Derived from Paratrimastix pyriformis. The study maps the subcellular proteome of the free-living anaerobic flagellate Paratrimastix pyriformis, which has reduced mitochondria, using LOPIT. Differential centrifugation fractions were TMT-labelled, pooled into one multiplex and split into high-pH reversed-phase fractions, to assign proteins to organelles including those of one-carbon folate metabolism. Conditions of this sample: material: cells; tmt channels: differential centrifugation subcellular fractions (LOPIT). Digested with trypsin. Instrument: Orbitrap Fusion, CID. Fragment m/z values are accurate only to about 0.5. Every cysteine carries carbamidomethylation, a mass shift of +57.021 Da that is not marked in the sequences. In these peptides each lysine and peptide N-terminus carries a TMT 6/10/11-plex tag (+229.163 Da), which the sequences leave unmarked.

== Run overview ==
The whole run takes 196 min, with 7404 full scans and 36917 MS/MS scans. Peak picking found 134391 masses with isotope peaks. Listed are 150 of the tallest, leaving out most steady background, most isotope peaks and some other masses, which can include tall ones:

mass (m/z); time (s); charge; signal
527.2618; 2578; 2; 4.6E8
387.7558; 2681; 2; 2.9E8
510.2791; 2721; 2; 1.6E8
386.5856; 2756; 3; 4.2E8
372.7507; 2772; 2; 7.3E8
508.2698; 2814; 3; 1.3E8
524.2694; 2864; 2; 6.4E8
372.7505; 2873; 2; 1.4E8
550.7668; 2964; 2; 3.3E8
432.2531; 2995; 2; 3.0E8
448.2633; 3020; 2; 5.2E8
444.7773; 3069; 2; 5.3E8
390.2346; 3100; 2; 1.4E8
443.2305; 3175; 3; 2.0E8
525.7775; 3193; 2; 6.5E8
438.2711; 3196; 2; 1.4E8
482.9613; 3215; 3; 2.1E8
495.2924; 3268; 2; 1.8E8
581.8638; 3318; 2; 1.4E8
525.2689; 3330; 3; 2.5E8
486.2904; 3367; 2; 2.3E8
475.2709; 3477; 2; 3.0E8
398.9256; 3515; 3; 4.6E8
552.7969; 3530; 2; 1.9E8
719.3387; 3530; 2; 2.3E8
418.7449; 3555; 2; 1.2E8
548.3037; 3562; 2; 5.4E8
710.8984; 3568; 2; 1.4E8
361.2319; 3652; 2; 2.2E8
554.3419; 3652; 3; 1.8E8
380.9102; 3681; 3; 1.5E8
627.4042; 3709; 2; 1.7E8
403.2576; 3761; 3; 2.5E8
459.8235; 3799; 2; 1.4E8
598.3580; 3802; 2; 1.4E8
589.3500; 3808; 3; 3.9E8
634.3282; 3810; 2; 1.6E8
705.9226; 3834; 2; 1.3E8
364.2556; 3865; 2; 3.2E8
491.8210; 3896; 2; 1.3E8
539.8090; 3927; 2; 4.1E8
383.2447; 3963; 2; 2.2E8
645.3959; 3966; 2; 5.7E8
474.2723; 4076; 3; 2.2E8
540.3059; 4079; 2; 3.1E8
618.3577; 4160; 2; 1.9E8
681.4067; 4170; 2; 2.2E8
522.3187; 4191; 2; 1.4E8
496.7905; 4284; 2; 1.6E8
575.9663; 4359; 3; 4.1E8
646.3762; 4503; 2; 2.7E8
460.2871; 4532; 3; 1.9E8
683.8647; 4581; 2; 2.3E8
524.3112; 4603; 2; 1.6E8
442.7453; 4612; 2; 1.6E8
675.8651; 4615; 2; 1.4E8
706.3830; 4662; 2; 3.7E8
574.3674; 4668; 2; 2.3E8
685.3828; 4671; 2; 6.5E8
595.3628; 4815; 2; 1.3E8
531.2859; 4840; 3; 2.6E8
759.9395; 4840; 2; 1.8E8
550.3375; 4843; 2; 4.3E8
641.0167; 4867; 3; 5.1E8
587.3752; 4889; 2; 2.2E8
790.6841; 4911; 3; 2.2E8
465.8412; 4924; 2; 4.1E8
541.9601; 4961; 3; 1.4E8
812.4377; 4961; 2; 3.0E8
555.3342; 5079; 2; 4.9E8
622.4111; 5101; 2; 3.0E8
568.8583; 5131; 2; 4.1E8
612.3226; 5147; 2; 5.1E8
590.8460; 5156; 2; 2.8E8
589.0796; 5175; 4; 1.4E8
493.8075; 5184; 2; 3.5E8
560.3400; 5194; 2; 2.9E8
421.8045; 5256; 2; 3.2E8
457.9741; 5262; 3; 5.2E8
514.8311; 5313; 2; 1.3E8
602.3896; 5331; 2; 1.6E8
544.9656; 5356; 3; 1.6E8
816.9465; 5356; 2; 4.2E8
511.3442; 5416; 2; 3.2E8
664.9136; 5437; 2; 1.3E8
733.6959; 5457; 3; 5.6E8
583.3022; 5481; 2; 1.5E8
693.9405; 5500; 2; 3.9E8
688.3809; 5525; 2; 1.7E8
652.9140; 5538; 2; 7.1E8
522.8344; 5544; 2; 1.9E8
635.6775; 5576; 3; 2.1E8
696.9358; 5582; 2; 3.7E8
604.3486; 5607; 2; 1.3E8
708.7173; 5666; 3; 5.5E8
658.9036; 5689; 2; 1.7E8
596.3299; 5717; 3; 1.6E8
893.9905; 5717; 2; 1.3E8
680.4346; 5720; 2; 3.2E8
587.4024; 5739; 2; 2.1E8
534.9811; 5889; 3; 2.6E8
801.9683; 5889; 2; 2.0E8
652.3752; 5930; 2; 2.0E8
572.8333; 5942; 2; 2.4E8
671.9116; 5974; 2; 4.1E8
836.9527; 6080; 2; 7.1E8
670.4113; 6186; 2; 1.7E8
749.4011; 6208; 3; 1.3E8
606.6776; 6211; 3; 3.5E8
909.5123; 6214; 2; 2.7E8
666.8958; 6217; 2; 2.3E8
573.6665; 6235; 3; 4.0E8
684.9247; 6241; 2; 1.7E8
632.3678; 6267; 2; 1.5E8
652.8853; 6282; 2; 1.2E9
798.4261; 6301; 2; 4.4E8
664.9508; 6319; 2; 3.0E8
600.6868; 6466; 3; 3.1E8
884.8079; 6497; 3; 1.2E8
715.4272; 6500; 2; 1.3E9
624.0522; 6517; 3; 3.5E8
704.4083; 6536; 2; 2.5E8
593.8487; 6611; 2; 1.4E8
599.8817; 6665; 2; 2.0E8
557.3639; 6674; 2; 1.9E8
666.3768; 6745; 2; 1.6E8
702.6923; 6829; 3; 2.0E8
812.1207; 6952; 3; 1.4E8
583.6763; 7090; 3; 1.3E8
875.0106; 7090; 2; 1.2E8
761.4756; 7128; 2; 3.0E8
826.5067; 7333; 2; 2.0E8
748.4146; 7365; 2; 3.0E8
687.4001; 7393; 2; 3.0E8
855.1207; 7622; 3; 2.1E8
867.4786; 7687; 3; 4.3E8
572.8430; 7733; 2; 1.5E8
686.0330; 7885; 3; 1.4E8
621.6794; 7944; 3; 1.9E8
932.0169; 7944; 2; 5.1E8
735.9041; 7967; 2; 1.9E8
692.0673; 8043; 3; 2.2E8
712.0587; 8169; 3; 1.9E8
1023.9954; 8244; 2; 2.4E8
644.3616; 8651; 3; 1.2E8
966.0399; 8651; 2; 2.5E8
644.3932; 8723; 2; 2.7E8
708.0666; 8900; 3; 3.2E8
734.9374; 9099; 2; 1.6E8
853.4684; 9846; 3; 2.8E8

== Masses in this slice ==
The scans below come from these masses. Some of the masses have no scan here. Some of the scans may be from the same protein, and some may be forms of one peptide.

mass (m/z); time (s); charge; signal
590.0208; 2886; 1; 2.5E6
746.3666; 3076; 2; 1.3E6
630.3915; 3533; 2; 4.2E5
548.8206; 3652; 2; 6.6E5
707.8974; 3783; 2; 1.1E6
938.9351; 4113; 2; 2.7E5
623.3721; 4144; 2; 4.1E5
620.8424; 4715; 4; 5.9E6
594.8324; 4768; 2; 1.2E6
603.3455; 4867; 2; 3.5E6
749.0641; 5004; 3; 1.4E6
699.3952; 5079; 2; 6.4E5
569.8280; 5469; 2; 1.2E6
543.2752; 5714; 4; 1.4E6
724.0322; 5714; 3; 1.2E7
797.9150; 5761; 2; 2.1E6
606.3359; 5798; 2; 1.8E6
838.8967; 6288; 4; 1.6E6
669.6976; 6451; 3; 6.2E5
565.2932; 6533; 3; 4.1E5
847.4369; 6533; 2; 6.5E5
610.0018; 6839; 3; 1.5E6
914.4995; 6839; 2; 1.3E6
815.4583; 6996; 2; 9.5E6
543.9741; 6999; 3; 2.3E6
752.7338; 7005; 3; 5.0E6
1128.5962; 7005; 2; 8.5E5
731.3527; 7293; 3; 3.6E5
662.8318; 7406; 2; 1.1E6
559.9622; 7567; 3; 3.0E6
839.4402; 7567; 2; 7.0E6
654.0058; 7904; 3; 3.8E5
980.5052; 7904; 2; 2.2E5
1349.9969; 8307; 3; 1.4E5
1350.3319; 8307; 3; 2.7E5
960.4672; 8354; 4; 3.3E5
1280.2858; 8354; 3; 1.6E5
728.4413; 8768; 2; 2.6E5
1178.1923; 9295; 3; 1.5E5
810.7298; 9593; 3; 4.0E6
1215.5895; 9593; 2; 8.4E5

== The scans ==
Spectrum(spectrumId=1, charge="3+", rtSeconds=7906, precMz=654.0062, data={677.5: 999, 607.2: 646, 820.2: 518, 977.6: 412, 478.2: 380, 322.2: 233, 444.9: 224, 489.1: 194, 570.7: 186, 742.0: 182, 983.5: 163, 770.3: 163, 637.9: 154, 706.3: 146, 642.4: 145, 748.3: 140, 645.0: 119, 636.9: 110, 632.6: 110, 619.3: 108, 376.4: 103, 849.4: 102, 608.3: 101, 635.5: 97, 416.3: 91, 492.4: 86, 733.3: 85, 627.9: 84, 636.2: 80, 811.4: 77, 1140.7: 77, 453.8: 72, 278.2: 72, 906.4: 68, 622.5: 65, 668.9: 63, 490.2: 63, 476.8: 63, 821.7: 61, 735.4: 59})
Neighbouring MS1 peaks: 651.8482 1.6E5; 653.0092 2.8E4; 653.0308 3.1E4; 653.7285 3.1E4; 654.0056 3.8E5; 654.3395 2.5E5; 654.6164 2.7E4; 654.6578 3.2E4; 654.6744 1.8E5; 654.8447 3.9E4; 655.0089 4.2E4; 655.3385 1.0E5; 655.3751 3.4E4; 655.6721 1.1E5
Peak annotations: 322.2 is y2, 453.8 is b6++, 478.2 is y4, 489.1 is b7++, 492.4 is y8++, 570.7 is b8++, 607.2 is y5, 608.3 is y5 13C, 619.3 is b3, 627.9 is b9++, 677.5 is b10++, 706.3 is y6, 742.0 is b11++, 748.3 is b4, 770.3 is b12++, 820.2 is b13++ or y7, 849.4 is b5, 906.4 is b6, 977.6 is b7, 983.5 is y8, 1140.7 is b8
Leading candidate: FLEETGAYNVEGVFR (confident)
Protein: Rho GTPase-activating protein 17 (PAPYR_1046, A0ABQ8UU91)

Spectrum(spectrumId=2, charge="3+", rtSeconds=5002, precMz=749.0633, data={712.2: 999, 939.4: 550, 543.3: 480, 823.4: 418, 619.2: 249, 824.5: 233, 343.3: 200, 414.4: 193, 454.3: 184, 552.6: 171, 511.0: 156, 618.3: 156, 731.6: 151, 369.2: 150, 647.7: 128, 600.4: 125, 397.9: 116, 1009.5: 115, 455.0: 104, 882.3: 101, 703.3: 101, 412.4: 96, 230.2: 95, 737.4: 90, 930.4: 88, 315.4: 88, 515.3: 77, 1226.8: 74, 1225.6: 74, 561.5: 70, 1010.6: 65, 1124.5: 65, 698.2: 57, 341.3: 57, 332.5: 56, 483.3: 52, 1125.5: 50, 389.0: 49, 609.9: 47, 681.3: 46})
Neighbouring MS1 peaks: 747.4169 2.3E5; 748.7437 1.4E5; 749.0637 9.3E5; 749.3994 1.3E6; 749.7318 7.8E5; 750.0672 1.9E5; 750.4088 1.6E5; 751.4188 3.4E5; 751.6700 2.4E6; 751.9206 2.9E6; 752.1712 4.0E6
Peak annotations: 341.3 is b4++, 369.2 is y3, 397.9 is b5++, 412.4 is y7++, 454.3 is b6++, 483.3 is y4, 511.0 is b7++, 561.5 is b8++, 609.9 is b9-H2O++, 619.2 is b9++, 647.7 is b10++, 681.3 is b4, 703.3 is b11-H2O++ or b11-NH3++, 712.2 is b11++, 823.4 is y7, 824.5 is y7 13C, 882.3 is b14++, 930.4 is b15-H2O++ or b15-NH3++, 939.4 is b15++, 1009.5 is y9, 1010.6 is y9 13C, 1124.5 is y10, 1125.5 is y10 13C, 1225.6 is y11
Leading candidate: NVHTLLLTDGEPNENPPR (confident)
Protein: U-box domain-containing protein (PAPYR_1326, A0ABQ8USN4)

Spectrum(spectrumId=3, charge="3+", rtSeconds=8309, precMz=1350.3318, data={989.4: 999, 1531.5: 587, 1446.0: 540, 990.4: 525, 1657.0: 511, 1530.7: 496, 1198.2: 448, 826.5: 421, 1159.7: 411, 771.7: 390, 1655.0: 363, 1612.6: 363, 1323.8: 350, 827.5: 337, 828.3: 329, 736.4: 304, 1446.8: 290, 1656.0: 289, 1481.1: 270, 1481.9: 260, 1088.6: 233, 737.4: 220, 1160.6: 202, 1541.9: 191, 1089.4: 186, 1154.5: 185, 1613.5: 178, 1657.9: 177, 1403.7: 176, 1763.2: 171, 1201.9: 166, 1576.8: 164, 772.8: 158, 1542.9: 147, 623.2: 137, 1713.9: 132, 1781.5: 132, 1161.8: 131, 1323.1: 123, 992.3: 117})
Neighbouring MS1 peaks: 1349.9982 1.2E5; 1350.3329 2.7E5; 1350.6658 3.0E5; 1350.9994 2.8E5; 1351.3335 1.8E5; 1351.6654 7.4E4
Peak annotations: 623.2 is b4, 736.4 is b5, 826.5 is y7, 989.4 is y8, 990.4 is y8 13C, 1088.6 is y9, 1154.5 is b9, 1159.7 is y10, 1160.6 is y10 13C, 1201.9 is b20++, 1323.8 is b23++, 1403.7 is y12, 1446.0 is b25++, 1481.1 is b26++, 1530.7 is b27++, 1612.6 is b28++, 1713.9 is y31++, 1781.5 is b31++
Leading candidate: QGHAIPSYACQ[+0.9840]VLPEGYSVDAGDMIAVYPLQDTPR (possible); QGHAIPSYACQVLPEGYSVDAGDMIAVYPLQDTPR via the M+1 peak (unlikely); Q[+0.9840]GHAIPSYACQVLPEGYSVDAGDMIAVYPLQDTPR (unlikely)
Protein: MRH domain-containing protein (PAPYR_9911, A0ABQ8UCW2), if the peptide is right

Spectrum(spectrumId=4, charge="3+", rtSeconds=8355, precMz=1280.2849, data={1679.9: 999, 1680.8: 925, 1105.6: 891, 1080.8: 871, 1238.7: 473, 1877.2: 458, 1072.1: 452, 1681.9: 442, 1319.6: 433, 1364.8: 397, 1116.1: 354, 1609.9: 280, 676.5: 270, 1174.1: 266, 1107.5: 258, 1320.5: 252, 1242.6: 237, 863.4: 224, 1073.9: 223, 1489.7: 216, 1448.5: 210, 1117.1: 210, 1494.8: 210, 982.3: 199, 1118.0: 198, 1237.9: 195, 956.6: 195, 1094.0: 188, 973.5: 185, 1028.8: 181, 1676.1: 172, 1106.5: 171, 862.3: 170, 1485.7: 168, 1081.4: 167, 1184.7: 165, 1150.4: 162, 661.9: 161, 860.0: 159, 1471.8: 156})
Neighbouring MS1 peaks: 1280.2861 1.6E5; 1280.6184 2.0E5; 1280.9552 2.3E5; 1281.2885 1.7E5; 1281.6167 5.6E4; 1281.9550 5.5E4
Peak annotations: 676.5 is y4, 982.3 is b16++ or y16++, 1080.8 is y18++, 1105.6 is y8, 1106.5 is y8 13C, 1116.1 is y19++, 1319.6 is y10, 1320.5 is y10 13C, 1364.8 is b10, 1489.7 is b25++, 1679.9 is b13, 1680.8 is b13 13C
Leading candidate: LSFITTDQTQEDAPVSADELEDVDQGEDANK (probable)
Protein: VID27 cytoplasmic protein (PAPYR_9434, A0ABQ8UDZ0)

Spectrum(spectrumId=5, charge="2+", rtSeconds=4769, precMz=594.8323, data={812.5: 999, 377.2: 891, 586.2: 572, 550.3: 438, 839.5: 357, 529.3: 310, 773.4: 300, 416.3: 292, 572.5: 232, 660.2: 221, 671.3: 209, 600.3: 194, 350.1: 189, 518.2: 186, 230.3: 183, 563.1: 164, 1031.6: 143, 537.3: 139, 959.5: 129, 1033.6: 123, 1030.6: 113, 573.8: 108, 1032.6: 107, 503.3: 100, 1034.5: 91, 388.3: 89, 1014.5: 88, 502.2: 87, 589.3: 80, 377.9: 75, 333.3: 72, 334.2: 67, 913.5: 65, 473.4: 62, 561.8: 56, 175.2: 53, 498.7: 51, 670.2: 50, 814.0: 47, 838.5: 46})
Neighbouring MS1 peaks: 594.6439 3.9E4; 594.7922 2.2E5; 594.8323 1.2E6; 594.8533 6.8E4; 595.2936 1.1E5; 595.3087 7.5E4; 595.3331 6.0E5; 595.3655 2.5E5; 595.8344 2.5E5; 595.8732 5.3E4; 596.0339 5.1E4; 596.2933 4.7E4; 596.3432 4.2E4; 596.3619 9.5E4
Peak annotations: 175.2 is y1, 377.2 is y3, 388.3 is a1, 416.3 is b1, 529.3 is b2, 572.5 is a3, 586.2 is precursor-H2O++, 589.3 is y5, 600.3 is b3, 660.2 is y6, 773.4 is y7, 812.5 is b5, 913.5 is b6, 1014.5 is b7
Leading candidate: WIAPDTTR (probable)
Protein: VID27 cytoplasmic protein (PAPYR_9434, A0ABQ8UDZ0)

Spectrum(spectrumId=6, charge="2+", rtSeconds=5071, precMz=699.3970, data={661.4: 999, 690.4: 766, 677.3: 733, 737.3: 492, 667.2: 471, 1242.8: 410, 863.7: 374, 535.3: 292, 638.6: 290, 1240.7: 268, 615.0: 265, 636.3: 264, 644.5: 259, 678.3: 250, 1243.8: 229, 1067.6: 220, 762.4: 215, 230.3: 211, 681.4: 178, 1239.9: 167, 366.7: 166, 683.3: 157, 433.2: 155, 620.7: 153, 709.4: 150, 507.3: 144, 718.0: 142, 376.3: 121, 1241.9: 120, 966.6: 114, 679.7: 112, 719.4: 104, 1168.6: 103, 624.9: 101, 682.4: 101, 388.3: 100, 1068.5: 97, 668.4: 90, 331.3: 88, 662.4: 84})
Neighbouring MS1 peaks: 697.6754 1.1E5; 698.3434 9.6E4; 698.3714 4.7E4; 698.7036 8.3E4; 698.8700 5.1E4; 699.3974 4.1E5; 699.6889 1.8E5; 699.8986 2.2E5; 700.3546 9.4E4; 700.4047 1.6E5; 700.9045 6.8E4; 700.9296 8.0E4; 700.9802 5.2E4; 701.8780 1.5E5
Peak annotations: 331.3 is b1 or y4++, 376.3 is y1, 388.3 is b2, 433.2 is y2, 507.3 is a3, 535.3 is b3, 636.3 is b4, 661.4 is y4, 662.4 is y4 13C, 690.4 is precursor-H2O++, 709.4 is a5, 719.4 is b5-H2O, 737.3 is b5, 762.4 is y5, 863.7 is y6, 1067.6 is y8, 1068.5 is y8 13C
Leading candidate: TGFTTPMGK (confident)
Protein: VID27 cytoplasmic protein (PAPYR_9434, A0ABQ8UDZ0)

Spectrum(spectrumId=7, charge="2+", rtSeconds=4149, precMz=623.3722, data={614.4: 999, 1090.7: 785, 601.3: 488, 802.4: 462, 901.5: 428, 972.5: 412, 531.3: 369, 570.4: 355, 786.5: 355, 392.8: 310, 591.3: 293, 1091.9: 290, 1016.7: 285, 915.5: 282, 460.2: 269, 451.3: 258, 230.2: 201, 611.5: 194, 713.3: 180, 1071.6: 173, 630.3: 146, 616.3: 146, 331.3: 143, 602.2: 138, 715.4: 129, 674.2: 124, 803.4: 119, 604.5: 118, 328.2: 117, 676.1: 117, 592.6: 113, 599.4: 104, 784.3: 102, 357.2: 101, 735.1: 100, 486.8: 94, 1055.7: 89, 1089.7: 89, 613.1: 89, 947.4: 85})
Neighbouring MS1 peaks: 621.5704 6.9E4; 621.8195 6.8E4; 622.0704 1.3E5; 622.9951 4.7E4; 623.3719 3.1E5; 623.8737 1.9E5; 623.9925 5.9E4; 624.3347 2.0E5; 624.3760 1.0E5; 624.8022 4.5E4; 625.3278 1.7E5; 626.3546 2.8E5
Peak annotations: 328.2 is y3-NH3, 331.3 is b1, 460.2 is b2, 531.3 is b3, 599.4 is y6-NH3, 614.4 is precursor-H2O++, 616.3 is y6, 630.3 is b4, 713.3 is b5-H2O, 715.4 is y7, 784.3 is b6-H2O, 786.5 is y8, 802.4 is b6, 803.4 is b6 13C, 901.5 is b7, 915.5 is y9, 972.5 is b8, 1071.6 is b9
Leading candidate: TEAVTAVAVR (confident)
Protein: Proteasome subunit alpha type-6-B (PAPYR_4888, A0ABQ8UIP3)

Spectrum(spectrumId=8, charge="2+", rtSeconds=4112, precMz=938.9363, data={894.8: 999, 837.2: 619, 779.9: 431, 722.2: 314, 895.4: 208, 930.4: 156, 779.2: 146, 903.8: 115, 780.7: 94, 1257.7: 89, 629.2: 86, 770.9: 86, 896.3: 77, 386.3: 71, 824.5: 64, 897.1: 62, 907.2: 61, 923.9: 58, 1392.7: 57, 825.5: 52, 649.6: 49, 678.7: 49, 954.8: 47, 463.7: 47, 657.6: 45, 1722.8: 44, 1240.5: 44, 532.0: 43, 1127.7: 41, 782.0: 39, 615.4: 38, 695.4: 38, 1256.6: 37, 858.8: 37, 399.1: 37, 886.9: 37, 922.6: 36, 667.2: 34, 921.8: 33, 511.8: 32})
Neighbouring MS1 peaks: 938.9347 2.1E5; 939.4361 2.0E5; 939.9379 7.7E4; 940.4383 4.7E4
Peak annotations: 386.3 is b1, 629.2 is b9++, 695.4 is b4, 722.2 is b11++, 779.2 is b12++, 824.5 is b5, 837.2 is y8, 894.8 is b14++, 1127.7 is b8, 1256.6 is b9, 1392.7 is y13
Leading candidate: RVPLEESSEGEDDDA (confident)
Protein: VID27 cytoplasmic protein (PAPYR_9434, A0ABQ8UDZ0)

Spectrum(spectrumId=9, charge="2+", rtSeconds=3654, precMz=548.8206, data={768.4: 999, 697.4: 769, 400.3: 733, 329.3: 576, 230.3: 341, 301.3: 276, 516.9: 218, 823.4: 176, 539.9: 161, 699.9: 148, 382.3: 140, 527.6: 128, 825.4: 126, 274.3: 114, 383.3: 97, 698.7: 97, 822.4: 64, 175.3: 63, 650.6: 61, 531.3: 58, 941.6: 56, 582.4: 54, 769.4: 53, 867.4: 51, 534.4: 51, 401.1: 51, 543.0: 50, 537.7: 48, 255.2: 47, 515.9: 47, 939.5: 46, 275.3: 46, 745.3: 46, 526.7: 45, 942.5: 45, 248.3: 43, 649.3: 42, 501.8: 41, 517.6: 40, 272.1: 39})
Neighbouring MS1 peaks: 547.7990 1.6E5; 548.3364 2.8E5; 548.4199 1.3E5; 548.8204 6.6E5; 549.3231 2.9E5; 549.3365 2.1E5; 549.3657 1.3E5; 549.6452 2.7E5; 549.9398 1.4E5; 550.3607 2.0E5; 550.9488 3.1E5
Peak annotations: 255.2 is y2-NH3, 272.1 is y2, 301.3 is a1, 329.3 is b1, 382.3 is y3-H2O, 400.3 is y3, 401.1 is y3 13C, 539.9 is precursor-H2O++, 582.4 is b4, 697.4 is b5, 768.4 is y7, 769.4 is y7 13C, 825.4 is b6
Leading candidate: VPGVDQPR (probable)
Protein: VID27 cytoplasmic protein (PAPYR_9434, A0ABQ8UDZ0)

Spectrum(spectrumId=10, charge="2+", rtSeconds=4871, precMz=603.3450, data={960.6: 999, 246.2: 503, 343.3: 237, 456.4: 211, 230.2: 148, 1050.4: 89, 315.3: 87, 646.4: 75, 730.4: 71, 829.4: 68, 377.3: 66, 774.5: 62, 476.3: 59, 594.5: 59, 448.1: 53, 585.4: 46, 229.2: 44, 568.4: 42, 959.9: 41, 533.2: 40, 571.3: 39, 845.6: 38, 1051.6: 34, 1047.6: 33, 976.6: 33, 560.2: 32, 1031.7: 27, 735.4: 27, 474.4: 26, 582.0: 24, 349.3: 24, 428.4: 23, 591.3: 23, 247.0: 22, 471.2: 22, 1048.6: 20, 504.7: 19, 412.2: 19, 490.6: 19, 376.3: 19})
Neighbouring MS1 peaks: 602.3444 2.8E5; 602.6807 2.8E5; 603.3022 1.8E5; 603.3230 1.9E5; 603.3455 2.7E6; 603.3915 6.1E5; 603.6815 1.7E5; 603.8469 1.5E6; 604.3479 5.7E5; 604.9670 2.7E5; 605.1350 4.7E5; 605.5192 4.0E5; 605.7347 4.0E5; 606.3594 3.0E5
Peak annotations: 229.2 is y2-NH3, 246.2 is y2, 343.3 is y3-H2O, 349.3 is a1, 377.3 is b1, 476.3 is b2, 533.2 is b3, 560.2 is y5, 594.5 is precursor-H2O++, 646.4 is b4, 730.4 is y7, 774.5 is b5, 829.4 is y8, 845.6 is b6, 960.6 is b7, 1031.7 is b8
Leading candidate: FVGIQADAR (confident)
Protein: Proteasome subunit alpha type-6-B (PAPYR_4888, A0ABQ8UIP3)

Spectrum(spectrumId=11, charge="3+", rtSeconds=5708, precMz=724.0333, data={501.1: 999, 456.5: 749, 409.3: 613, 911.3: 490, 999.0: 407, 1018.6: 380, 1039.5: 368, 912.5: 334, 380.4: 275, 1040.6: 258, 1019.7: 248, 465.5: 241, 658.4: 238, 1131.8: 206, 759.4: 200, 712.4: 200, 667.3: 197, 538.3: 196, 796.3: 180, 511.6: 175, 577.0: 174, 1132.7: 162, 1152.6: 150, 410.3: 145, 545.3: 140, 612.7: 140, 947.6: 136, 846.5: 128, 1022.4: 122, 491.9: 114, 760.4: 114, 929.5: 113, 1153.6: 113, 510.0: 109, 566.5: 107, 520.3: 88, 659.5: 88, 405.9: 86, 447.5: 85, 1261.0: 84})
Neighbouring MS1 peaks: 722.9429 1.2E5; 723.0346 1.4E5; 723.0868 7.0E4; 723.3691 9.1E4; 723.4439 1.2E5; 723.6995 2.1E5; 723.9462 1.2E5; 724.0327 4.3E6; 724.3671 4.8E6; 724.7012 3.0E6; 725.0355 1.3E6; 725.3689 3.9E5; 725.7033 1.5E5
Peak annotations: 409.3 is y3, 410.3 is y3 13C, 456.5 is y7++, 501.1 is b8-H2O++, 510.0 is b8++, 520.3 is y8++ or y4-H2O, 538.3 is y4, 545.3 is b3, 566.5 is b9++, 577.0 is y9++, 612.7 is y10++, 658.4 is b4, 659.5 is b4 13C, 667.3 is y5, 759.4 is b5, 760.4 is b5 13C, 796.3 is y6, 846.5 is b6, 911.3 is y7, 912.5 is y7 13C, 929.5 is b7-H2O, 947.6 is b7, 999.0 is b16++, 1018.6 is b8, 1019.7 is b8 13C, 1022.4 is y8-NH3, 1039.5 is y8, 1040.6 is y8 13C, 1131.8 is b9, 1132.7 is b9 13C, 1152.6 is y9, 1153.6 is y9 13C
Leading candidate: LSDLTSTALQDEEEPHR (confident)
Protein: MRH domain-containing protein (PAPYR_9911, A0ABQ8UCW2)

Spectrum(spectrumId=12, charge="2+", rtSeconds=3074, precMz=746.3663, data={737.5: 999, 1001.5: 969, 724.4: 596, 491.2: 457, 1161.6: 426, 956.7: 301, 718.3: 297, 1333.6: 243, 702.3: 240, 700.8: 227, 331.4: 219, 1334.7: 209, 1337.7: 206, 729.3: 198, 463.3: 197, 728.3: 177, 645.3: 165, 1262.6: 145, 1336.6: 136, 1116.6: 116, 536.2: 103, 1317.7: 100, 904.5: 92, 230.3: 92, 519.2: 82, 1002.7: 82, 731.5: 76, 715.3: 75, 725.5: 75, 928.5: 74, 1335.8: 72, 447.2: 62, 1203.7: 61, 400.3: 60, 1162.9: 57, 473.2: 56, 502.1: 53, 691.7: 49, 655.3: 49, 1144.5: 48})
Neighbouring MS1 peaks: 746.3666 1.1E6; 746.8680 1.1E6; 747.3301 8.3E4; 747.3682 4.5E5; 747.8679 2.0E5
Peak annotations: 331.4 is b1, 463.3 is a2, 473.2 is b2-H2O, 491.2 is b2, 519.2 is y4-NH3, 536.2 is y4, 645.3 is b4, 728.3 is b5-H2O or y6-H2O, 737.5 is precursor-H2O++, 904.5 is y8, 928.5 is a7, 956.7 is b7, 1001.5 is y9, 1116.6 is b8, 1144.5 is y10-NH3, 1161.6 is y10, 1203.7 is b9, 1317.7 is b10
Leading candidate: TCPGTPICSNR (confident)
Protein: Tenascin (PAPYR_3542, A0ABQ8UTV5)

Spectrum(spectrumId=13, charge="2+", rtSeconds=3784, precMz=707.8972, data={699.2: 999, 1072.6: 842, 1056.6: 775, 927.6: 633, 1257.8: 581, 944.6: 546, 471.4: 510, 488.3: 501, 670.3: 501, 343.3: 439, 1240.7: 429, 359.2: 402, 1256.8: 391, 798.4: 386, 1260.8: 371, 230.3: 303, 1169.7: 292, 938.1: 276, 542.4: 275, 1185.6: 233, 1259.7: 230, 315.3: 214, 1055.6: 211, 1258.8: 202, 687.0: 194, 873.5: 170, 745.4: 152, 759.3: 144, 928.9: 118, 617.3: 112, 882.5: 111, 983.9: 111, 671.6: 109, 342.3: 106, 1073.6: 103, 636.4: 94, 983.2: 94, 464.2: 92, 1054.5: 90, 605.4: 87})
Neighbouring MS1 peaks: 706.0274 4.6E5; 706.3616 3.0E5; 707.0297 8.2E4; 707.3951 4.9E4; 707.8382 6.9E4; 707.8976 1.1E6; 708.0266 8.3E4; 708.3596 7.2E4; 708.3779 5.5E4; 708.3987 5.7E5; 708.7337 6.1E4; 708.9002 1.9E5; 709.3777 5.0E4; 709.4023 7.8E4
Peak annotations: 315.3 is a1, 342.3 is y3-NH3, 343.3 is b1, 359.2 is y3, 471.4 is b2, 488.3 is y4, 542.4 is b3, 617.3 is y5, 670.3 is b4, 699.2 is precursor-H2O++, 745.4 is y6, 798.4 is b5, 873.5 is y7, 927.6 is b6, 944.6 is y8, 1054.5 is y9-H2O, 1055.6 is y9-NH3, 1056.6 is b7, 1072.6 is y9, 1073.6 is y9 13C, 1169.7 is b8, 1240.7 is b9
Leading candidate: LQAQQEELAR (confident)
Protein: Rho GTPase-activating protein 17 (PAPYR_1046, A0ABQ8UU91)

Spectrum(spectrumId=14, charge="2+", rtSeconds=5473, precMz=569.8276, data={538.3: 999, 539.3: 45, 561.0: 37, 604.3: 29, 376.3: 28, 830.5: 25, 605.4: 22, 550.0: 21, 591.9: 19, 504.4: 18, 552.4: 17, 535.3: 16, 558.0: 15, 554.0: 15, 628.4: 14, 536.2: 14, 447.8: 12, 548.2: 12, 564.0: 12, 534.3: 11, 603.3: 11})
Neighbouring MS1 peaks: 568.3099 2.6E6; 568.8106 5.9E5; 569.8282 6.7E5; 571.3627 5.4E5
Peak annotations: no ion series assigned
Leading candidate: no confident match

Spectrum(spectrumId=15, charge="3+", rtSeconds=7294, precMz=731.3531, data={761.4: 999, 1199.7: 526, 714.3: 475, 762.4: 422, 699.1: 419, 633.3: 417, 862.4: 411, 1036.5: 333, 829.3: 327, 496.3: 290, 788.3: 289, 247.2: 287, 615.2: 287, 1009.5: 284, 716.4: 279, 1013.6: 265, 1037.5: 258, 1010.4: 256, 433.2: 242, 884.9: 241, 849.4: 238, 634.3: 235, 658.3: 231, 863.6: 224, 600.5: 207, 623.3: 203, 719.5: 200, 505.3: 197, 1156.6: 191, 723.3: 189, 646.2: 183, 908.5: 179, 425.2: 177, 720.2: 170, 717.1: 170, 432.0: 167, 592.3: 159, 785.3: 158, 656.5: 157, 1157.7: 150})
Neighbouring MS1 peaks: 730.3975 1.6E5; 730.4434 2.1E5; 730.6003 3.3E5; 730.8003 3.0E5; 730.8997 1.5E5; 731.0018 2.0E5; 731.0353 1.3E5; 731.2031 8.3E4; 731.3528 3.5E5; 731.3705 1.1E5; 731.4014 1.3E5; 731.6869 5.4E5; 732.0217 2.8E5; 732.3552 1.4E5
Peak annotations: 425.2 is y3, 432.0 is y7++, 496.3 is y4, 505.3 is y8++, 592.3 is b8++, 633.3 is y5, 646.2 is b4, 716.4 is y11++ or b10++, 761.4 is y6 or b5, 849.4 is b12++, 862.4 is y7, 863.6 is y7 13C, 884.9 is b13++, 908.5 is b6, 1009.5 is y8 or b15++, 1036.5 is b7, 1037.5 is b7 13C, 1156.6 is y9, 1157.7 is y9 13C
Leading candidate: MVADDFQFFTQHAYSR (confident)
Protein: Proteasome subunit alpha type-6-B (PAPYR_4888, A0ABQ8UIP3)

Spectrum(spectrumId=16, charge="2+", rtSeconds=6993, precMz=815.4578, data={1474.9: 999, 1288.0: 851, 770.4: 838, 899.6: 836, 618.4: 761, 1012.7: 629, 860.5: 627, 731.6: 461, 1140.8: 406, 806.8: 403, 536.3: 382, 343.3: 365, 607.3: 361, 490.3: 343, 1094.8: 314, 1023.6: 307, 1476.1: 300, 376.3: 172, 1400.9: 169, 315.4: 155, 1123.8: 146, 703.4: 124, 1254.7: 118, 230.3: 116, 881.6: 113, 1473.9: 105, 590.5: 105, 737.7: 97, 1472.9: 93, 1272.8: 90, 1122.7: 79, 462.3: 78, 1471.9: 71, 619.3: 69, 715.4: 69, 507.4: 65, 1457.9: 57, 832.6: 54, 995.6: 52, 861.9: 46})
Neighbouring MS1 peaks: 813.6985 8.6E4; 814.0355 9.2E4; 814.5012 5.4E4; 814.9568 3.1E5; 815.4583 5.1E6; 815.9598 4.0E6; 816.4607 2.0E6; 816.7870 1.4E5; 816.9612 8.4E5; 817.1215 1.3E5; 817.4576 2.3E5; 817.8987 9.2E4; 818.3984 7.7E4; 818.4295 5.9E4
Peak annotations: 315.4 is a1, 343.3 is b1, 376.3 is y1, 462.3 is a2, 490.3 is b2, 536.3 is y2, 590.5 is a3, 607.3 is y3, 618.4 is b3, 619.3 is b3 13C, 703.4 is a4, 731.6 is b4, 770.4 is y4, 806.8 is precursor-H2O++, 832.6 is a5, 860.5 is b5, 881.6 is y5-H2O, 899.6 is y5, 1012.7 is y6, 1023.6 is b6, 1094.8 is b7, 1122.7 is y7-H2O, 1123.8 is y7-NH3, 1140.8 is y7, 1254.7 is b8, 1288.0 is y8
Leading candidate: LFQIEYACK (confident)
Protein: Proteasome subunit alpha type-6-B (PAPYR_4888, A0ABQ8UIP3)

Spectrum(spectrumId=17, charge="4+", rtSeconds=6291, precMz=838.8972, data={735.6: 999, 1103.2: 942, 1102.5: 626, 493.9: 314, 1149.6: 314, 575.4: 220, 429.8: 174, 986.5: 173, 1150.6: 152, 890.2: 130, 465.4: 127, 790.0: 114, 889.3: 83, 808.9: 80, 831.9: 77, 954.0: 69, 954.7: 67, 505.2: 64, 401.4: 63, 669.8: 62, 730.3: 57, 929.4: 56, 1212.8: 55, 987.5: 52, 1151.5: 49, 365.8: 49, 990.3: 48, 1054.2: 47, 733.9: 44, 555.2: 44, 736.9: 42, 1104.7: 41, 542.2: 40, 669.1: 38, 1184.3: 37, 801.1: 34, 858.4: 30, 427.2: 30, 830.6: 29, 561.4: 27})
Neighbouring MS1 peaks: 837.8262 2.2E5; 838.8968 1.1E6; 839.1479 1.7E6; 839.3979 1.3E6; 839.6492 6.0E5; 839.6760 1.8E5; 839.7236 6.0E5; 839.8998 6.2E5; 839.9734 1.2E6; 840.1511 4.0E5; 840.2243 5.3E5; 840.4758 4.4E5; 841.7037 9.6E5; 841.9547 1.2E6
Peak annotations: 429.8 is b6++, 465.4 is b7++, 493.9 is b8++, 505.2 is b2, 575.4 is b9++, 730.3 is b4, 733.9 is y10++, 735.6 is y17+++, 790.0 is y18+++, 831.9 is y12++, 858.4 is b6, 889.3 is y13++, 929.4 is b7, 954.0 is y14++, 986.5 is b8, 987.5 is b8 13C, 1054.2 is y16++, 1102.5 is y17++, 1149.6 is b9, 1150.6 is b9 13C, 1184.3 is y18++, 1212.8 is y19++
Leading candidate: CDPQAGAGYPEAEDPVEGPTCVYHFK (confident)
Protein: MRH domain-containing protein (PAPYR_9911, A0ABQ8UCW2)

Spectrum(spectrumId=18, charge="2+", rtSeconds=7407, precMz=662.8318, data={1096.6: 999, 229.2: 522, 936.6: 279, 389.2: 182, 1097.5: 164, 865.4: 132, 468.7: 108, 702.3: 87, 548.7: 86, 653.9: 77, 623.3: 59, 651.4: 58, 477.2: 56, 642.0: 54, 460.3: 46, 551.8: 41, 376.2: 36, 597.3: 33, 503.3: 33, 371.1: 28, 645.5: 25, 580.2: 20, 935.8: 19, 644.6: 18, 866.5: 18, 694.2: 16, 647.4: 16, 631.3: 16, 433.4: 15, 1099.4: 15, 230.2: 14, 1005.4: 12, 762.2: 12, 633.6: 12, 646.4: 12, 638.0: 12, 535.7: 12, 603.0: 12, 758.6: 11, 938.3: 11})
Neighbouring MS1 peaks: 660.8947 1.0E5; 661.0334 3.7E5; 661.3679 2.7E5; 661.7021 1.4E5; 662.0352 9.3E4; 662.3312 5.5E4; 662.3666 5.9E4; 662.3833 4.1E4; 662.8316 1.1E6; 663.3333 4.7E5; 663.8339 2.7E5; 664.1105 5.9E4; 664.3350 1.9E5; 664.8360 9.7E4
Peak annotations: 229.2 is y2, 371.1 is y3-H2O, 389.2 is y3, 460.3 is y4, 623.3 is y5, 653.9 is precursor-H2O++, 702.3 is b4, 865.4 is b5, 866.5 is b5 13C, 936.6 is b6, 1096.6 is b7, 1097.5 is b7 13C
Leading candidate: WNTAYACPL (confident)
Protein: MRH domain-containing protein (PAPYR_9911, A0ABQ8UCW2)

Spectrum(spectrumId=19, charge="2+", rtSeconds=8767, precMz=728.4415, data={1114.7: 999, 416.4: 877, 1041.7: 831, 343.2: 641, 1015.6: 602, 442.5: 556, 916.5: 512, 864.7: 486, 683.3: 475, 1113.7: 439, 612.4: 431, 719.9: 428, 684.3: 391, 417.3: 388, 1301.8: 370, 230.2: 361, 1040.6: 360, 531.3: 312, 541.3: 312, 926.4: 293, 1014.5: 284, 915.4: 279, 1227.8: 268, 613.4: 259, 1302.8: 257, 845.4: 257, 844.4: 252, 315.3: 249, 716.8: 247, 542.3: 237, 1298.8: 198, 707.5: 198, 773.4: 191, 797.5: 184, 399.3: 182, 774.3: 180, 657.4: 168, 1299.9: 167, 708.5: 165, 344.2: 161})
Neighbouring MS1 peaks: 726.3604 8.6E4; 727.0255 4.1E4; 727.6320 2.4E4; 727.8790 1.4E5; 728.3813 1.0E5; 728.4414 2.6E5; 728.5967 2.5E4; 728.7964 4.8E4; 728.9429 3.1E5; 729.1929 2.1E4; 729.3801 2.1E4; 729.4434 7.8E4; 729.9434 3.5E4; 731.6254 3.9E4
Peak annotations: 315.3 is a1, 343.2 is b1, 399.3 is y4-NH3, 416.4 is y4, 442.5 is b2, 531.3 is y5, 541.3 is b3, 612.4 is b4, 773.4 is y7, 844.4 is y8, 915.4 is y9, 1014.5 is y10, 1040.6 is b8, 1113.7 is y11
Leading candidate: IVVAALEDLAGR (confident)
Protein: FYVE-type domain-containing protein (PAPYR_1797, A0ABQ8UWE9)

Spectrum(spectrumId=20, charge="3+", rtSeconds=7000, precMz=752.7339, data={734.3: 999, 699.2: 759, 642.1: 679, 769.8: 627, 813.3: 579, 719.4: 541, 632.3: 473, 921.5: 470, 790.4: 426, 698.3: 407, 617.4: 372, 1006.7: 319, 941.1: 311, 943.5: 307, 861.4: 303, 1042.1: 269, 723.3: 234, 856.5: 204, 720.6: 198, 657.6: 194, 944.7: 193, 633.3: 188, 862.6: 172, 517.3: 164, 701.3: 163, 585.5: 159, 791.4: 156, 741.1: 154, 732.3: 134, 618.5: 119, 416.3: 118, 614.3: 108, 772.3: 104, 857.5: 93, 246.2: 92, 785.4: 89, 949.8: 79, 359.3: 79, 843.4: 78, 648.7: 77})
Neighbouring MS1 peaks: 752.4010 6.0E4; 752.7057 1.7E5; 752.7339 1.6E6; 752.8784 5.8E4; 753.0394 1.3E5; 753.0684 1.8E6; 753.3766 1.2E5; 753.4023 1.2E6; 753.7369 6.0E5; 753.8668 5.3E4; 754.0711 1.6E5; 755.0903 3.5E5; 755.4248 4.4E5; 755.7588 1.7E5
Peak annotations: 246.2 is y2, 359.3 is y3, 416.3 is y4, 517.3 is y5, 585.5 is b11++, 614.3 is y6-H2O, 617.4 is b5, 618.5 is b5 13C, 632.3 is y6, 633.3 is y6 13C, 642.1 is b12++, 657.6 is y13++, 698.3 is b13++, 701.3 is y7-H2O or y14++, 719.4 is y7, 720.6 is y7 13C, 734.3 is b14++, 769.8 is b15++, 772.3 is y8-H2O or y16++, 785.4 is b7, 790.4 is y8, 791.4 is y8 13C, 813.3 is b16++, 843.4 is y9-H2O, 856.5 is b8, 857.5 is b8 13C, 861.4 is y9, 862.6 is y9 13C, 943.5 is b9, 944.7 is b9 13C
Leading candidate: AGAGMPAASPELLAASDTGLAR (confident)
Protein: MRH domain-containing protein (PAPYR_9911, A0ABQ8UCW2)

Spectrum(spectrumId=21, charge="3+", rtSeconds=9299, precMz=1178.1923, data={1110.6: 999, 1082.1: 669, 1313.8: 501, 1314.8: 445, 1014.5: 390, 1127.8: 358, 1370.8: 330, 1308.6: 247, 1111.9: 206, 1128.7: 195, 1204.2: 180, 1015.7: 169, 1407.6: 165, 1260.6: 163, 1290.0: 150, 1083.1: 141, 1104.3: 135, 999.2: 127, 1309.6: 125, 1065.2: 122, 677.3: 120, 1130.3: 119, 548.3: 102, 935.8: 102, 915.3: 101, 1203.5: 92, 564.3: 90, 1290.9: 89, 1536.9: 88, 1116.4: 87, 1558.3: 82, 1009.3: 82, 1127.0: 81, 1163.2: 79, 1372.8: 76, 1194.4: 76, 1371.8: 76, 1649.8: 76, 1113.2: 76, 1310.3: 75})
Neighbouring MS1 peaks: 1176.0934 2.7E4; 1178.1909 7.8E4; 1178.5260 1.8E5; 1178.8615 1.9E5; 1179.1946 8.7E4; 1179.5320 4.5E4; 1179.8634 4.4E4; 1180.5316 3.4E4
Peak annotations: 548.3 is y4, 677.3 is y5, 915.3 is b6, 999.2 is b17++, 1014.5 is b7, 1015.7 is b7 13C, 1082.1 is y18++, 1104.3 is b19-H2O++, 1110.6 is y19++, 1113.2 is b19++, 1127.8 is b8, 1128.7 is b8 13C, 1194.4 is y21-H2O++, 1203.5 is y21++, 1308.6 is y10, 1309.6 is y10 13C, 1313.8 is b10, 1314.8 is b10 13C, 1370.8 is b11, 1371.8 is b11 13C, 1407.6 is y11, 1536.9 is y12, 1649.8 is y13
Leading candidate: AEDPSWVLGEGPGPFDLEVDEEEEEEDER (probable)
Protein: VID27 cytoplasmic protein (PAPYR_9434, A0ABQ8UDZ0)

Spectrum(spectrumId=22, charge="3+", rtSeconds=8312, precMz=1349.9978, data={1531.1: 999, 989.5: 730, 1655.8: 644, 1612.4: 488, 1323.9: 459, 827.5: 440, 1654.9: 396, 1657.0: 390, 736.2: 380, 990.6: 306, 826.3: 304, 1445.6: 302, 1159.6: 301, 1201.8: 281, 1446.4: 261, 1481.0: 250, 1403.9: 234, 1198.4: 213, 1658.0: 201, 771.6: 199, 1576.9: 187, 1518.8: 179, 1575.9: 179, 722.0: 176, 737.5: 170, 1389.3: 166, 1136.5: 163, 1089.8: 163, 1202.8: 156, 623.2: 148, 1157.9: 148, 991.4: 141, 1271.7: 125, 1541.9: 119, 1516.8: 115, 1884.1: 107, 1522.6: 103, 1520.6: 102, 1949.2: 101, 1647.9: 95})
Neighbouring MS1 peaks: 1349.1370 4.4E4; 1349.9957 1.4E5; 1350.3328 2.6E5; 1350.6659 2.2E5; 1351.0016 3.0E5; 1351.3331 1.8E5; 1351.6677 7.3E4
Peak annotations: 623.2 is b4, 722.0 is b11++, 736.2 is b5, 771.6 is b12++, 826.3 is y7, 989.5 is y8, 990.6 is y8 13C, 1136.5 is b9-H2O, 1159.6 is y10, 1201.8 is b20++, 1403.9 is y12, 1445.6 is b25++, 1481.0 is b26++, 1518.8 is y13, 1541.9 is b12, 1575.9 is y14, 1576.9 is y14 13C, 1647.9 is y30-H2O++, 1654.9 is b13
Leading candidate: QGHAIPSYACQVLPEGYSVDAGDMIAVYPLQDTPR (probable)
Protein: MRH domain-containing protein (PAPYR_9911, A0ABQ8UCW2)

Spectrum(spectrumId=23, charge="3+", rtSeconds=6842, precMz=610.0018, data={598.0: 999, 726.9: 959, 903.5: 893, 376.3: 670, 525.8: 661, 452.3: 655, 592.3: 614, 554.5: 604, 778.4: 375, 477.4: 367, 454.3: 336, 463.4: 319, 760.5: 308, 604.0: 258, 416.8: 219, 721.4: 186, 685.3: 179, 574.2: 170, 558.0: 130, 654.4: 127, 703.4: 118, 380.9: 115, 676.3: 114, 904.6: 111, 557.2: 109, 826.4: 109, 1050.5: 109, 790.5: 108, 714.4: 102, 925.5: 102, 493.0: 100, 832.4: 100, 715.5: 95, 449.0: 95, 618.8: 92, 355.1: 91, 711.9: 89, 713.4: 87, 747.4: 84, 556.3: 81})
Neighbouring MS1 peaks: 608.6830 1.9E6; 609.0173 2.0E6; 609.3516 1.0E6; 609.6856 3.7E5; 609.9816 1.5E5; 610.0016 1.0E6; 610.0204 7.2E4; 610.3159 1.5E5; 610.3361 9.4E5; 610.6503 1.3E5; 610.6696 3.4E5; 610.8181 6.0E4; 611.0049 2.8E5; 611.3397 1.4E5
Peak annotations: 376.3 is y1, 416.8 is b6++, 452.3 is b7++, 463.4 is y6++, 477.4 is y2, 525.8 is b8++, 554.5 is b9++, 556.3 is b4, 592.3 is y3, 604.0 is precursor-H2O+++, 618.8 is b10++, 676.3 is b11++, 685.3 is b5, 703.4 is y4-H2O, 721.4 is y4, 726.9 is b12++, 778.4 is y5, 832.4 is b6, 903.5 is b7, 904.6 is b7 13C, 925.5 is y6, 1050.5 is b8
Leading candidate: VVAGEFAFGEDTK (confident)
Protein: VID27 cytoplasmic protein (PAPYR_9434, A0ABQ8UDZ0)

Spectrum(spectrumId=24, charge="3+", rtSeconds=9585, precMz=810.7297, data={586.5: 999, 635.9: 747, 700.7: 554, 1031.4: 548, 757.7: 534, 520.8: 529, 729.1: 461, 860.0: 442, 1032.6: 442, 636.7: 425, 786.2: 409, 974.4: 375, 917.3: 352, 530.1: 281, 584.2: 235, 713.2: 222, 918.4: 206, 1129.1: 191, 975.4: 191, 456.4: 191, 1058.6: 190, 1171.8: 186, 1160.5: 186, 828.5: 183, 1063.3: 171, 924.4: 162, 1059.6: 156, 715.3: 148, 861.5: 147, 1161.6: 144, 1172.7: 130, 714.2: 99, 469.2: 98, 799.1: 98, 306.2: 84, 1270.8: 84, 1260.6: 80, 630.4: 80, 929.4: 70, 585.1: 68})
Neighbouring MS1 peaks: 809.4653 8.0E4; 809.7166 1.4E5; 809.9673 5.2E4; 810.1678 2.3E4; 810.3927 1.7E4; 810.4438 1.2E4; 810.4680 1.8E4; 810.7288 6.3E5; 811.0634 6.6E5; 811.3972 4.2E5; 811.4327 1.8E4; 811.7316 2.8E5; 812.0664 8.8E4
Peak annotations: 306.2 is y2, 469.2 is y3, 584.2 is y4, 585.1 is y4 13C, 586.5 is b9++, 630.4 is y11++, 635.9 is b10++, 700.7 is b11++, 713.2 is y5, 714.2 is y5 13C, 715.3 is b5, 729.1 is b12++, 757.7 is b13++, 786.2 is b14++, 828.5 is b6, 917.3 is y7, 918.4 is y7 13C, 924.4 is b16++, 974.4 is y8, 975.4 is y8 13C, 1031.4 is y9, 1032.6 is y9 13C, 1058.6 is b8, 1059.6 is b8 13C, 1063.3 is b18++, 1160.5 is y10, 1161.6 is y10 13C, 1171.8 is b9, 1172.7 is b9 13C, 1270.8 is b10
Leading candidate: EVDAALTEIVEGGGFEDYMR (confident)
Protein: Proteasome subunit alpha type-6-B (PAPYR_4888, A0ABQ8UIP3)

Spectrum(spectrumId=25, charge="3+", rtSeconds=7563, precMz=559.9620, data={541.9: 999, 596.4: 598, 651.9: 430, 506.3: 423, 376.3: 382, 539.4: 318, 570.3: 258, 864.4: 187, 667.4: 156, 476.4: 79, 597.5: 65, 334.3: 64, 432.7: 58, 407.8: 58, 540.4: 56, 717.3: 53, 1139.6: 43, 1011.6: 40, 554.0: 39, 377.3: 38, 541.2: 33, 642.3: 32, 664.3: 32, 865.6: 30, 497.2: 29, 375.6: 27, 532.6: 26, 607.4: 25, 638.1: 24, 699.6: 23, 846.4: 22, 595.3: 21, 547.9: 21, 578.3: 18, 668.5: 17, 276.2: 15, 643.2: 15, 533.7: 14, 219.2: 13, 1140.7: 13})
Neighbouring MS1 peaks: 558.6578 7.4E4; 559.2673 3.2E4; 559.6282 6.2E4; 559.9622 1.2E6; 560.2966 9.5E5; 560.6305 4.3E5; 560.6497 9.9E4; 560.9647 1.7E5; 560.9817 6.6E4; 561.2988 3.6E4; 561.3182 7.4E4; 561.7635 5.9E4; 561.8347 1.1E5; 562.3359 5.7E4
Peak annotations: 334.3 is y4++, 376.3 is y1, 377.3 is y1 13C, 407.8 is y5++, 432.7 is b6++, 476.4 is b2, 497.2 is b7-H2O++, 506.3 is b7++, 539.4 is y2, 540.4 is y2 13C, 541.9 is b8++, 570.3 is b9++, 578.3 is y3-H2O, 596.4 is y3, 597.5 is y3 13C, 642.3 is b4-H2O, 643.2 is b4-H2O 13C, 651.9 is b10++, 667.4 is y4, 668.5 is y4 13C, 717.3 is b5, 846.4 is b6-H2O, 864.4 is b6, 865.6 is b6 13C, 1011.6 is b7, 1139.6 is b9, 1140.7 is b9 13C
Leading candidate: MDPSGFFAGYK (confident)
Protein: Proteasome subunit alpha type-6-B (PAPYR_4888, A0ABQ8UIP3)

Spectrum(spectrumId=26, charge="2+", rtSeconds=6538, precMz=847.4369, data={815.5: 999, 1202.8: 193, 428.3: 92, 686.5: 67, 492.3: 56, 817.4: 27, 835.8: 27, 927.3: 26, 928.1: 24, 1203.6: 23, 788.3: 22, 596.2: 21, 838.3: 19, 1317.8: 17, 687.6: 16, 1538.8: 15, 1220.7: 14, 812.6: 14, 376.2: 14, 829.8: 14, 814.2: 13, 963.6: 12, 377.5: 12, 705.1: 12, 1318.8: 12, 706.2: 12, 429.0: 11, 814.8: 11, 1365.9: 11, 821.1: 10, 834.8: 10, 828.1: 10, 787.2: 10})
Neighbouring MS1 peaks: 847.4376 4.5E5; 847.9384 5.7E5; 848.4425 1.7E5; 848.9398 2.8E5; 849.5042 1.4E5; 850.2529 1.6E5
Peak annotations: 492.3 is b2, 596.2 is y3, 1202.8 is y9, 1203.6 is y9 13C
Leading candidate: M[+15.9949]DPSGFFAGYK (probable)
Protein: Proteasome subunit alpha type-6-B (PAPYR_4888, A0ABQ8UIP3)

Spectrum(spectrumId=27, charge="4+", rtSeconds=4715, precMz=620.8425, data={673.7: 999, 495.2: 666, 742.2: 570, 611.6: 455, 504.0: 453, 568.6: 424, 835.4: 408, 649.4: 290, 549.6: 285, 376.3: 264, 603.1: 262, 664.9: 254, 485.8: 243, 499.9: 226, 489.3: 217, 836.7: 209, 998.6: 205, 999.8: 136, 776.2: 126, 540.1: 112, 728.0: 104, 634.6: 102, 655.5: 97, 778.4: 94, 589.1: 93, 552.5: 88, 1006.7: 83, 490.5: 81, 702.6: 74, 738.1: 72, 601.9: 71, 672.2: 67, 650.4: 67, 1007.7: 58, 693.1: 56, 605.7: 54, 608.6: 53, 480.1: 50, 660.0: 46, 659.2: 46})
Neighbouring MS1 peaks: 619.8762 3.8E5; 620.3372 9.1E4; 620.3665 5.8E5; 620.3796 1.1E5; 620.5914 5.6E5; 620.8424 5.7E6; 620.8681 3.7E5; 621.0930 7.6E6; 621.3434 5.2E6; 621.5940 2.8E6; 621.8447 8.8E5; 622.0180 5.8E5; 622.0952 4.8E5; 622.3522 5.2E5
Peak annotations: 376.3 is y1, 489.3 is y2, 490.5 is y2 13C, 495.2 is b11+++, 499.9 is y6++, 504.0 is b7++, 549.6 is b12+++, 552.5 is b8++, 568.6 is b13+++ or y7++, 611.6 is b14+++, 649.4 is y3, 650.4 is y3 13C, 673.7 is b10++, 738.1 is y10++, 742.2 is b11++, 778.4 is y4, 835.4 is y5, 998.6 is y6, 999.8 is y6 13C, 1006.7 is b7, 1007.7 is b7 13C
Leading candidate: LRPNPAQPELHYGECLK (confident)
Protein: Proteasome subunit alpha type-6-B (PAPYR_4888, A0ABQ8UIP3)

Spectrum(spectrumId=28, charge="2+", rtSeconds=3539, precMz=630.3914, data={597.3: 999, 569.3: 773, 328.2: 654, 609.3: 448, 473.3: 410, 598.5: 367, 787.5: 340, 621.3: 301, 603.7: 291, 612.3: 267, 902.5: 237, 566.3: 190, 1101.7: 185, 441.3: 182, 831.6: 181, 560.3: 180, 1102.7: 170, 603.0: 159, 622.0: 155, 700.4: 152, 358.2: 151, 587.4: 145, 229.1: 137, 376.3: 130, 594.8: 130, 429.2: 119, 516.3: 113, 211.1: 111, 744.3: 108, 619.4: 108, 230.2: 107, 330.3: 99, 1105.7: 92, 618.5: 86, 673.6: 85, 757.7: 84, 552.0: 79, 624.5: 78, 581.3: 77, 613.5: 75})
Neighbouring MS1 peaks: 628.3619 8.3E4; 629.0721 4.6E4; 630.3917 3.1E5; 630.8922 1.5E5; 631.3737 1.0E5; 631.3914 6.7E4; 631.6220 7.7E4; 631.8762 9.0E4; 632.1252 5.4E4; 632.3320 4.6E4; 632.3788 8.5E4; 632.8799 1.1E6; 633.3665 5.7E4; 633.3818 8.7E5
Peak annotations: 328.2 is y4-H2O++, 330.3 is a1, 358.2 is b1, 376.3 is y1, 429.2 is b2, 473.3 is y2, 516.3 is b3, 560.3 is y3, 569.3 is b4-H2O, 587.4 is b4, 621.3 is precursor-H2O++, 700.4 is b5, 744.3 is y5, 787.5 is b6, 831.6 is y6, 902.5 is y7
Leading candidate: QASALSPK (confident)
Protein: Phosphatidylinositol phosphate kinase (PAPYR_7422, A0ABQ8UEF2)

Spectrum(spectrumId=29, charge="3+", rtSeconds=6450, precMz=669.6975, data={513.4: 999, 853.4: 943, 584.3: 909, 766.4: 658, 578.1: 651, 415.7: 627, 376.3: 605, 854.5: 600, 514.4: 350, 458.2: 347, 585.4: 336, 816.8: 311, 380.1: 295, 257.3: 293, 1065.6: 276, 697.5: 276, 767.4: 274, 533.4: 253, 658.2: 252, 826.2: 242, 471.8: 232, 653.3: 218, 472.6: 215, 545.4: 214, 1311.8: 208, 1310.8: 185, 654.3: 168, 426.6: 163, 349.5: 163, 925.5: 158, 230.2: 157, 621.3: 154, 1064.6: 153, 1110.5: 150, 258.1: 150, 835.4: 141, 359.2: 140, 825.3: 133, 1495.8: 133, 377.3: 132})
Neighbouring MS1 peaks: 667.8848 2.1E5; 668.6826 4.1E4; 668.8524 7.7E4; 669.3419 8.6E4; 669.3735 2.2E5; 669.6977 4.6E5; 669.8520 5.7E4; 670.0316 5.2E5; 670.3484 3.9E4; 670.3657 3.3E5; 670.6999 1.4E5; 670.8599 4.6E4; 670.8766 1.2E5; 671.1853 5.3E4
Peak annotations: 257.3 is y2++, 349.5 is y4++, 359.2 is b1, 376.3 is y1, 377.3 is y1 13C, 513.4 is y2, 514.4 is y2 13C, 578.1 is y8++, 584.3 is y3, 585.4 is y3 13C, 621.3 is y9++, 653.3 is b3, 697.5 is y4, 766.4 is b4, 767.4 is b4 13C, 816.8 is b12++, 825.3 is y12++, 835.4 is b5-H2O, 853.4 is b5, 854.5 is b5 13C, 1110.5 is b7
Leading candidate: EFFISPCAEIAHK (confident)
Protein: Phosphatidylinositol phosphate kinase (PAPYR_7422, A0ABQ8UEF2)

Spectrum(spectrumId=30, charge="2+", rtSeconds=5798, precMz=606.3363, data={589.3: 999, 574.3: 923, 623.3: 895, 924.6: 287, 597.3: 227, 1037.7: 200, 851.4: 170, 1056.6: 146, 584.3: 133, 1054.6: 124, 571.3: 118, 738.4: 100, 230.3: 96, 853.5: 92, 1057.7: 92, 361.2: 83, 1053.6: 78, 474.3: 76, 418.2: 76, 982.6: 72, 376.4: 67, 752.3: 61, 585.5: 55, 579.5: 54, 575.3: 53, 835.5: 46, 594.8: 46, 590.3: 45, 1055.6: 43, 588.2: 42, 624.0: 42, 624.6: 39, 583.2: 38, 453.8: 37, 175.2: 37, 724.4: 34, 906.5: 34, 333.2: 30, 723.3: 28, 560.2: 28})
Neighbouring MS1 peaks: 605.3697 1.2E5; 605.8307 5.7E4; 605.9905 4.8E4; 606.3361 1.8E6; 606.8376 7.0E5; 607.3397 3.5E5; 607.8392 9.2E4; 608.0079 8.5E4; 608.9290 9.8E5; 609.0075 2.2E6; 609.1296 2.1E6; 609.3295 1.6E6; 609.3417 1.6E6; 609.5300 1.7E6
Peak annotations: 175.2 is y1, 333.2 is a1, 361.2 is b1, 474.3 is b2, 571.3 is b3-H2O, 589.3 is b3, 590.3 is b3 13C, 597.3 is precursor-H2O++, 623.3 is y5, 724.4 is a4, 738.4 is y6, 752.3 is b4, 835.5 is b5-H2O, 851.4 is y7, 853.5 is b5, 906.5 is b6-H2O, 924.6 is b6, 1037.7 is b7
Leading candidate: MLDYTAIR (confident)
Protein: Rho GTPase-activating protein 17 (PAPYR_1046, A0ABQ8UU91)

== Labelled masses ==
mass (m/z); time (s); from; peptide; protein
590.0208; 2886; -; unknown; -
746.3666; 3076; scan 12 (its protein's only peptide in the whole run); TCPGTPICSNR; Tenascin (A0ABQ8UTV5) (rests on one peptide)
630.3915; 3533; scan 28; QASALSPK; Phosphatidylinositol phosphate kinase (A0ABQ8UEF2)
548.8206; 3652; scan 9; VPGVDQPR; VID27 cytoplasmic protein (A0ABQ8UDZ0)
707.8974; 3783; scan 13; LQAQQEELAR; Rho GTPase-activating protein 17 (A0ABQ8UU91)
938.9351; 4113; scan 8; RVPLEESSEGEDDDA; VID27 cytoplasmic protein (A0ABQ8UDZ0)
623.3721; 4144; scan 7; TEAVTAVAVR; Proteasome subunit alpha type-6-B (A0ABQ8UIP3)
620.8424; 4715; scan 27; LRPNPAQPELHYGECLK; Proteasome subunit alpha type-6-B (A0ABQ8UIP3)
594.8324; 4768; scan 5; WIAPDTTR; VID27 cytoplasmic protein (A0ABQ8UDZ0)
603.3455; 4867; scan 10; FVGIQADAR; Proteasome subunit alpha type-6-B (A0ABQ8UIP3)
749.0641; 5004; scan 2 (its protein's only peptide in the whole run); NVHTLLLTDGEPNENPPR; U-box domain-containing protein (A0ABQ8USN4) (rests on one peptide)
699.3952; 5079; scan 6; TGFTTPMGK; VID27 cytoplasmic protein (A0ABQ8UDZ0)
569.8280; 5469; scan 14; unknown; -
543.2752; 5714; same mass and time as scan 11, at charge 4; LSDLTSTALQDEEEPHR; MRH domain-containing protein (A0ABQ8UCW2)
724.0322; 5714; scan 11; LSDLTSTALQDEEEPHR; MRH domain-containing protein (A0ABQ8UCW2)
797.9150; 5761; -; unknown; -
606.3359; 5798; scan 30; MLDYTAIR; Rho GTPase-activating protein 17 (A0ABQ8UU91)
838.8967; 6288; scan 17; CDPQAGAGYPEAEDPVEGPTCVYHFK; MRH domain-containing protein (A0ABQ8UCW2)
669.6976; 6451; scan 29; EFFISPCAEIAHK; Phosphatidylinositol phosphate kinase (A0ABQ8UEF2)
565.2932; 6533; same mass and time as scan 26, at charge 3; M[+15.9949]DPSGFFAGYK; Proteasome subunit alpha type-6-B (A0ABQ8UIP3)
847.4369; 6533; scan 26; M[+15.9949]DPSGFFAGYK; Proteasome subunit alpha type-6-B (A0ABQ8UIP3)
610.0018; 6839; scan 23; VVAGEFAFGEDTK; VID27 cytoplasmic protein (A0ABQ8UDZ0)
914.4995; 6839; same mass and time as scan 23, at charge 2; VVAGEFAFGEDTK; VID27 cytoplasmic protein (A0ABQ8UDZ0)
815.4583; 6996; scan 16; LFQIEYACK; Proteasome subunit alpha type-6-B (A0ABQ8UIP3)
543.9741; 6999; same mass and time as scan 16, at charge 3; LFQIEYACK; Proteasome subunit alpha type-6-B (A0ABQ8UIP3)
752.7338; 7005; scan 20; AGAGMPAASPELLAASDTGLAR; MRH domain-containing protein (A0ABQ8UCW2)
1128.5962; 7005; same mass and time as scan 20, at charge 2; AGAGMPAASPELLAASDTGLAR; MRH domain-containing protein (A0ABQ8UCW2)
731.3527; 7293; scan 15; MVADDFQFFTQHAYSR; Proteasome subunit alpha type-6-B (A0ABQ8UIP3)
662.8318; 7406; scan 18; WNTAYACPL; MRH domain-containing protein (A0ABQ8UCW2)
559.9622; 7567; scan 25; MDPSGFFAGYK; Proteasome subunit alpha type-6-B (A0ABQ8UIP3)
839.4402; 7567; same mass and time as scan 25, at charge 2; MDPSGFFAGYK; Proteasome subunit alpha type-6-B (A0ABQ8UIP3)
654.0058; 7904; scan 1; FLEETGAYNVEGVFR; Rho GTPase-activating protein 17 (A0ABQ8UU91)
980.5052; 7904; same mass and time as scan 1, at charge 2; FLEETGAYNVEGVFR; Rho GTPase-activating protein 17 (A0ABQ8UU91)
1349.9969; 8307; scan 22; QGHAIPSYACQVLPEGYSVDAGDMIAVYPLQDTPR; MRH domain-containing protein (A0ABQ8UCW2)
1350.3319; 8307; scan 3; QGHAIPSYACQ[+0.9840]VLPEGYSVDAGDMIAVYPLQDTPR (only a guess); MRH domain-containing protein (A0ABQ8UCW2), if the peptide is right
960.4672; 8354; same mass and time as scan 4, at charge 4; LSFITTDQTQEDAPVSADELEDVDQGEDANK; VID27 cytoplasmic protein (A0ABQ8UDZ0)
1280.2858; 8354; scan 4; LSFITTDQTQEDAPVSADELEDVDQGEDANK; VID27 cytoplasmic protein (A0ABQ8UDZ0)
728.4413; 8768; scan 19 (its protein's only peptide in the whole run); IVVAALEDLAGR; FYVE-type domain-containing protein (A0ABQ8UWE9) (rests on one peptide)
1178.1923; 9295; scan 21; AEDPSWVLGEGPGPFDLEVDEEEEEEDER; VID27 cytoplasmic protein (A0ABQ8UDZ0)
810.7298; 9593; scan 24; EVDAALTEIVEGGGFEDYMR; Proteasome subunit alpha type-6-B (A0ABQ8UIP3)
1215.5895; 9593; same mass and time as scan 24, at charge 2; EVDAALTEIVEGGGFEDYMR; Proteasome subunit alpha type-6-B (A0ABQ8UIP3)

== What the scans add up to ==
- Scans 1, 13 and 30: 3 peptides of Rho GTPase-activating protein 17 (PAPYR_1046, A0ABQ8UU91). These scans cover residues 37-51, 603-610 and 915-924 of its 1591 residues.
- Scans 4, 5, 6, 8, 9, 21 and 23: 7 peptides of VID27 cytoplasmic protein (PAPYR_9434, A0ABQ8UDZ0). These scans cover residues 98-105, 108-115, 592-620, 634-664, 957-965, 1038-1050 and 1064-1078 of its 1078 residues.
- Scans 7, 10, 15, 16, 24, 25, 26 and 27: 7 peptides of Proteasome subunit alpha type-6-B (PAPYR_4888, A0ABQ8UIP3). These scans cover residues 1693-1701, 1705-1714, 1751-1759, 1788-1803, 1825-1835, 1854-1870 and 1882-1901 of its 1914 residues.
- Scans 11, 17, 18, 20 and 22: 5 peptides of MRH domain-containing protein (PAPYR_9911, A0ABQ8UCW2). These scans cover residues 31-65, 93-127, 254-270 and 279-300 of its 304 residues. Scan 3 may belong here too.
- Scans 28 and 29: 2 peptides of Phosphatidylinositol phosphate kinase (PAPYR_7422, A0ABQ8UEF2). These scans cover residues 1543-1555 and 1604-1611 of its 1685 residues.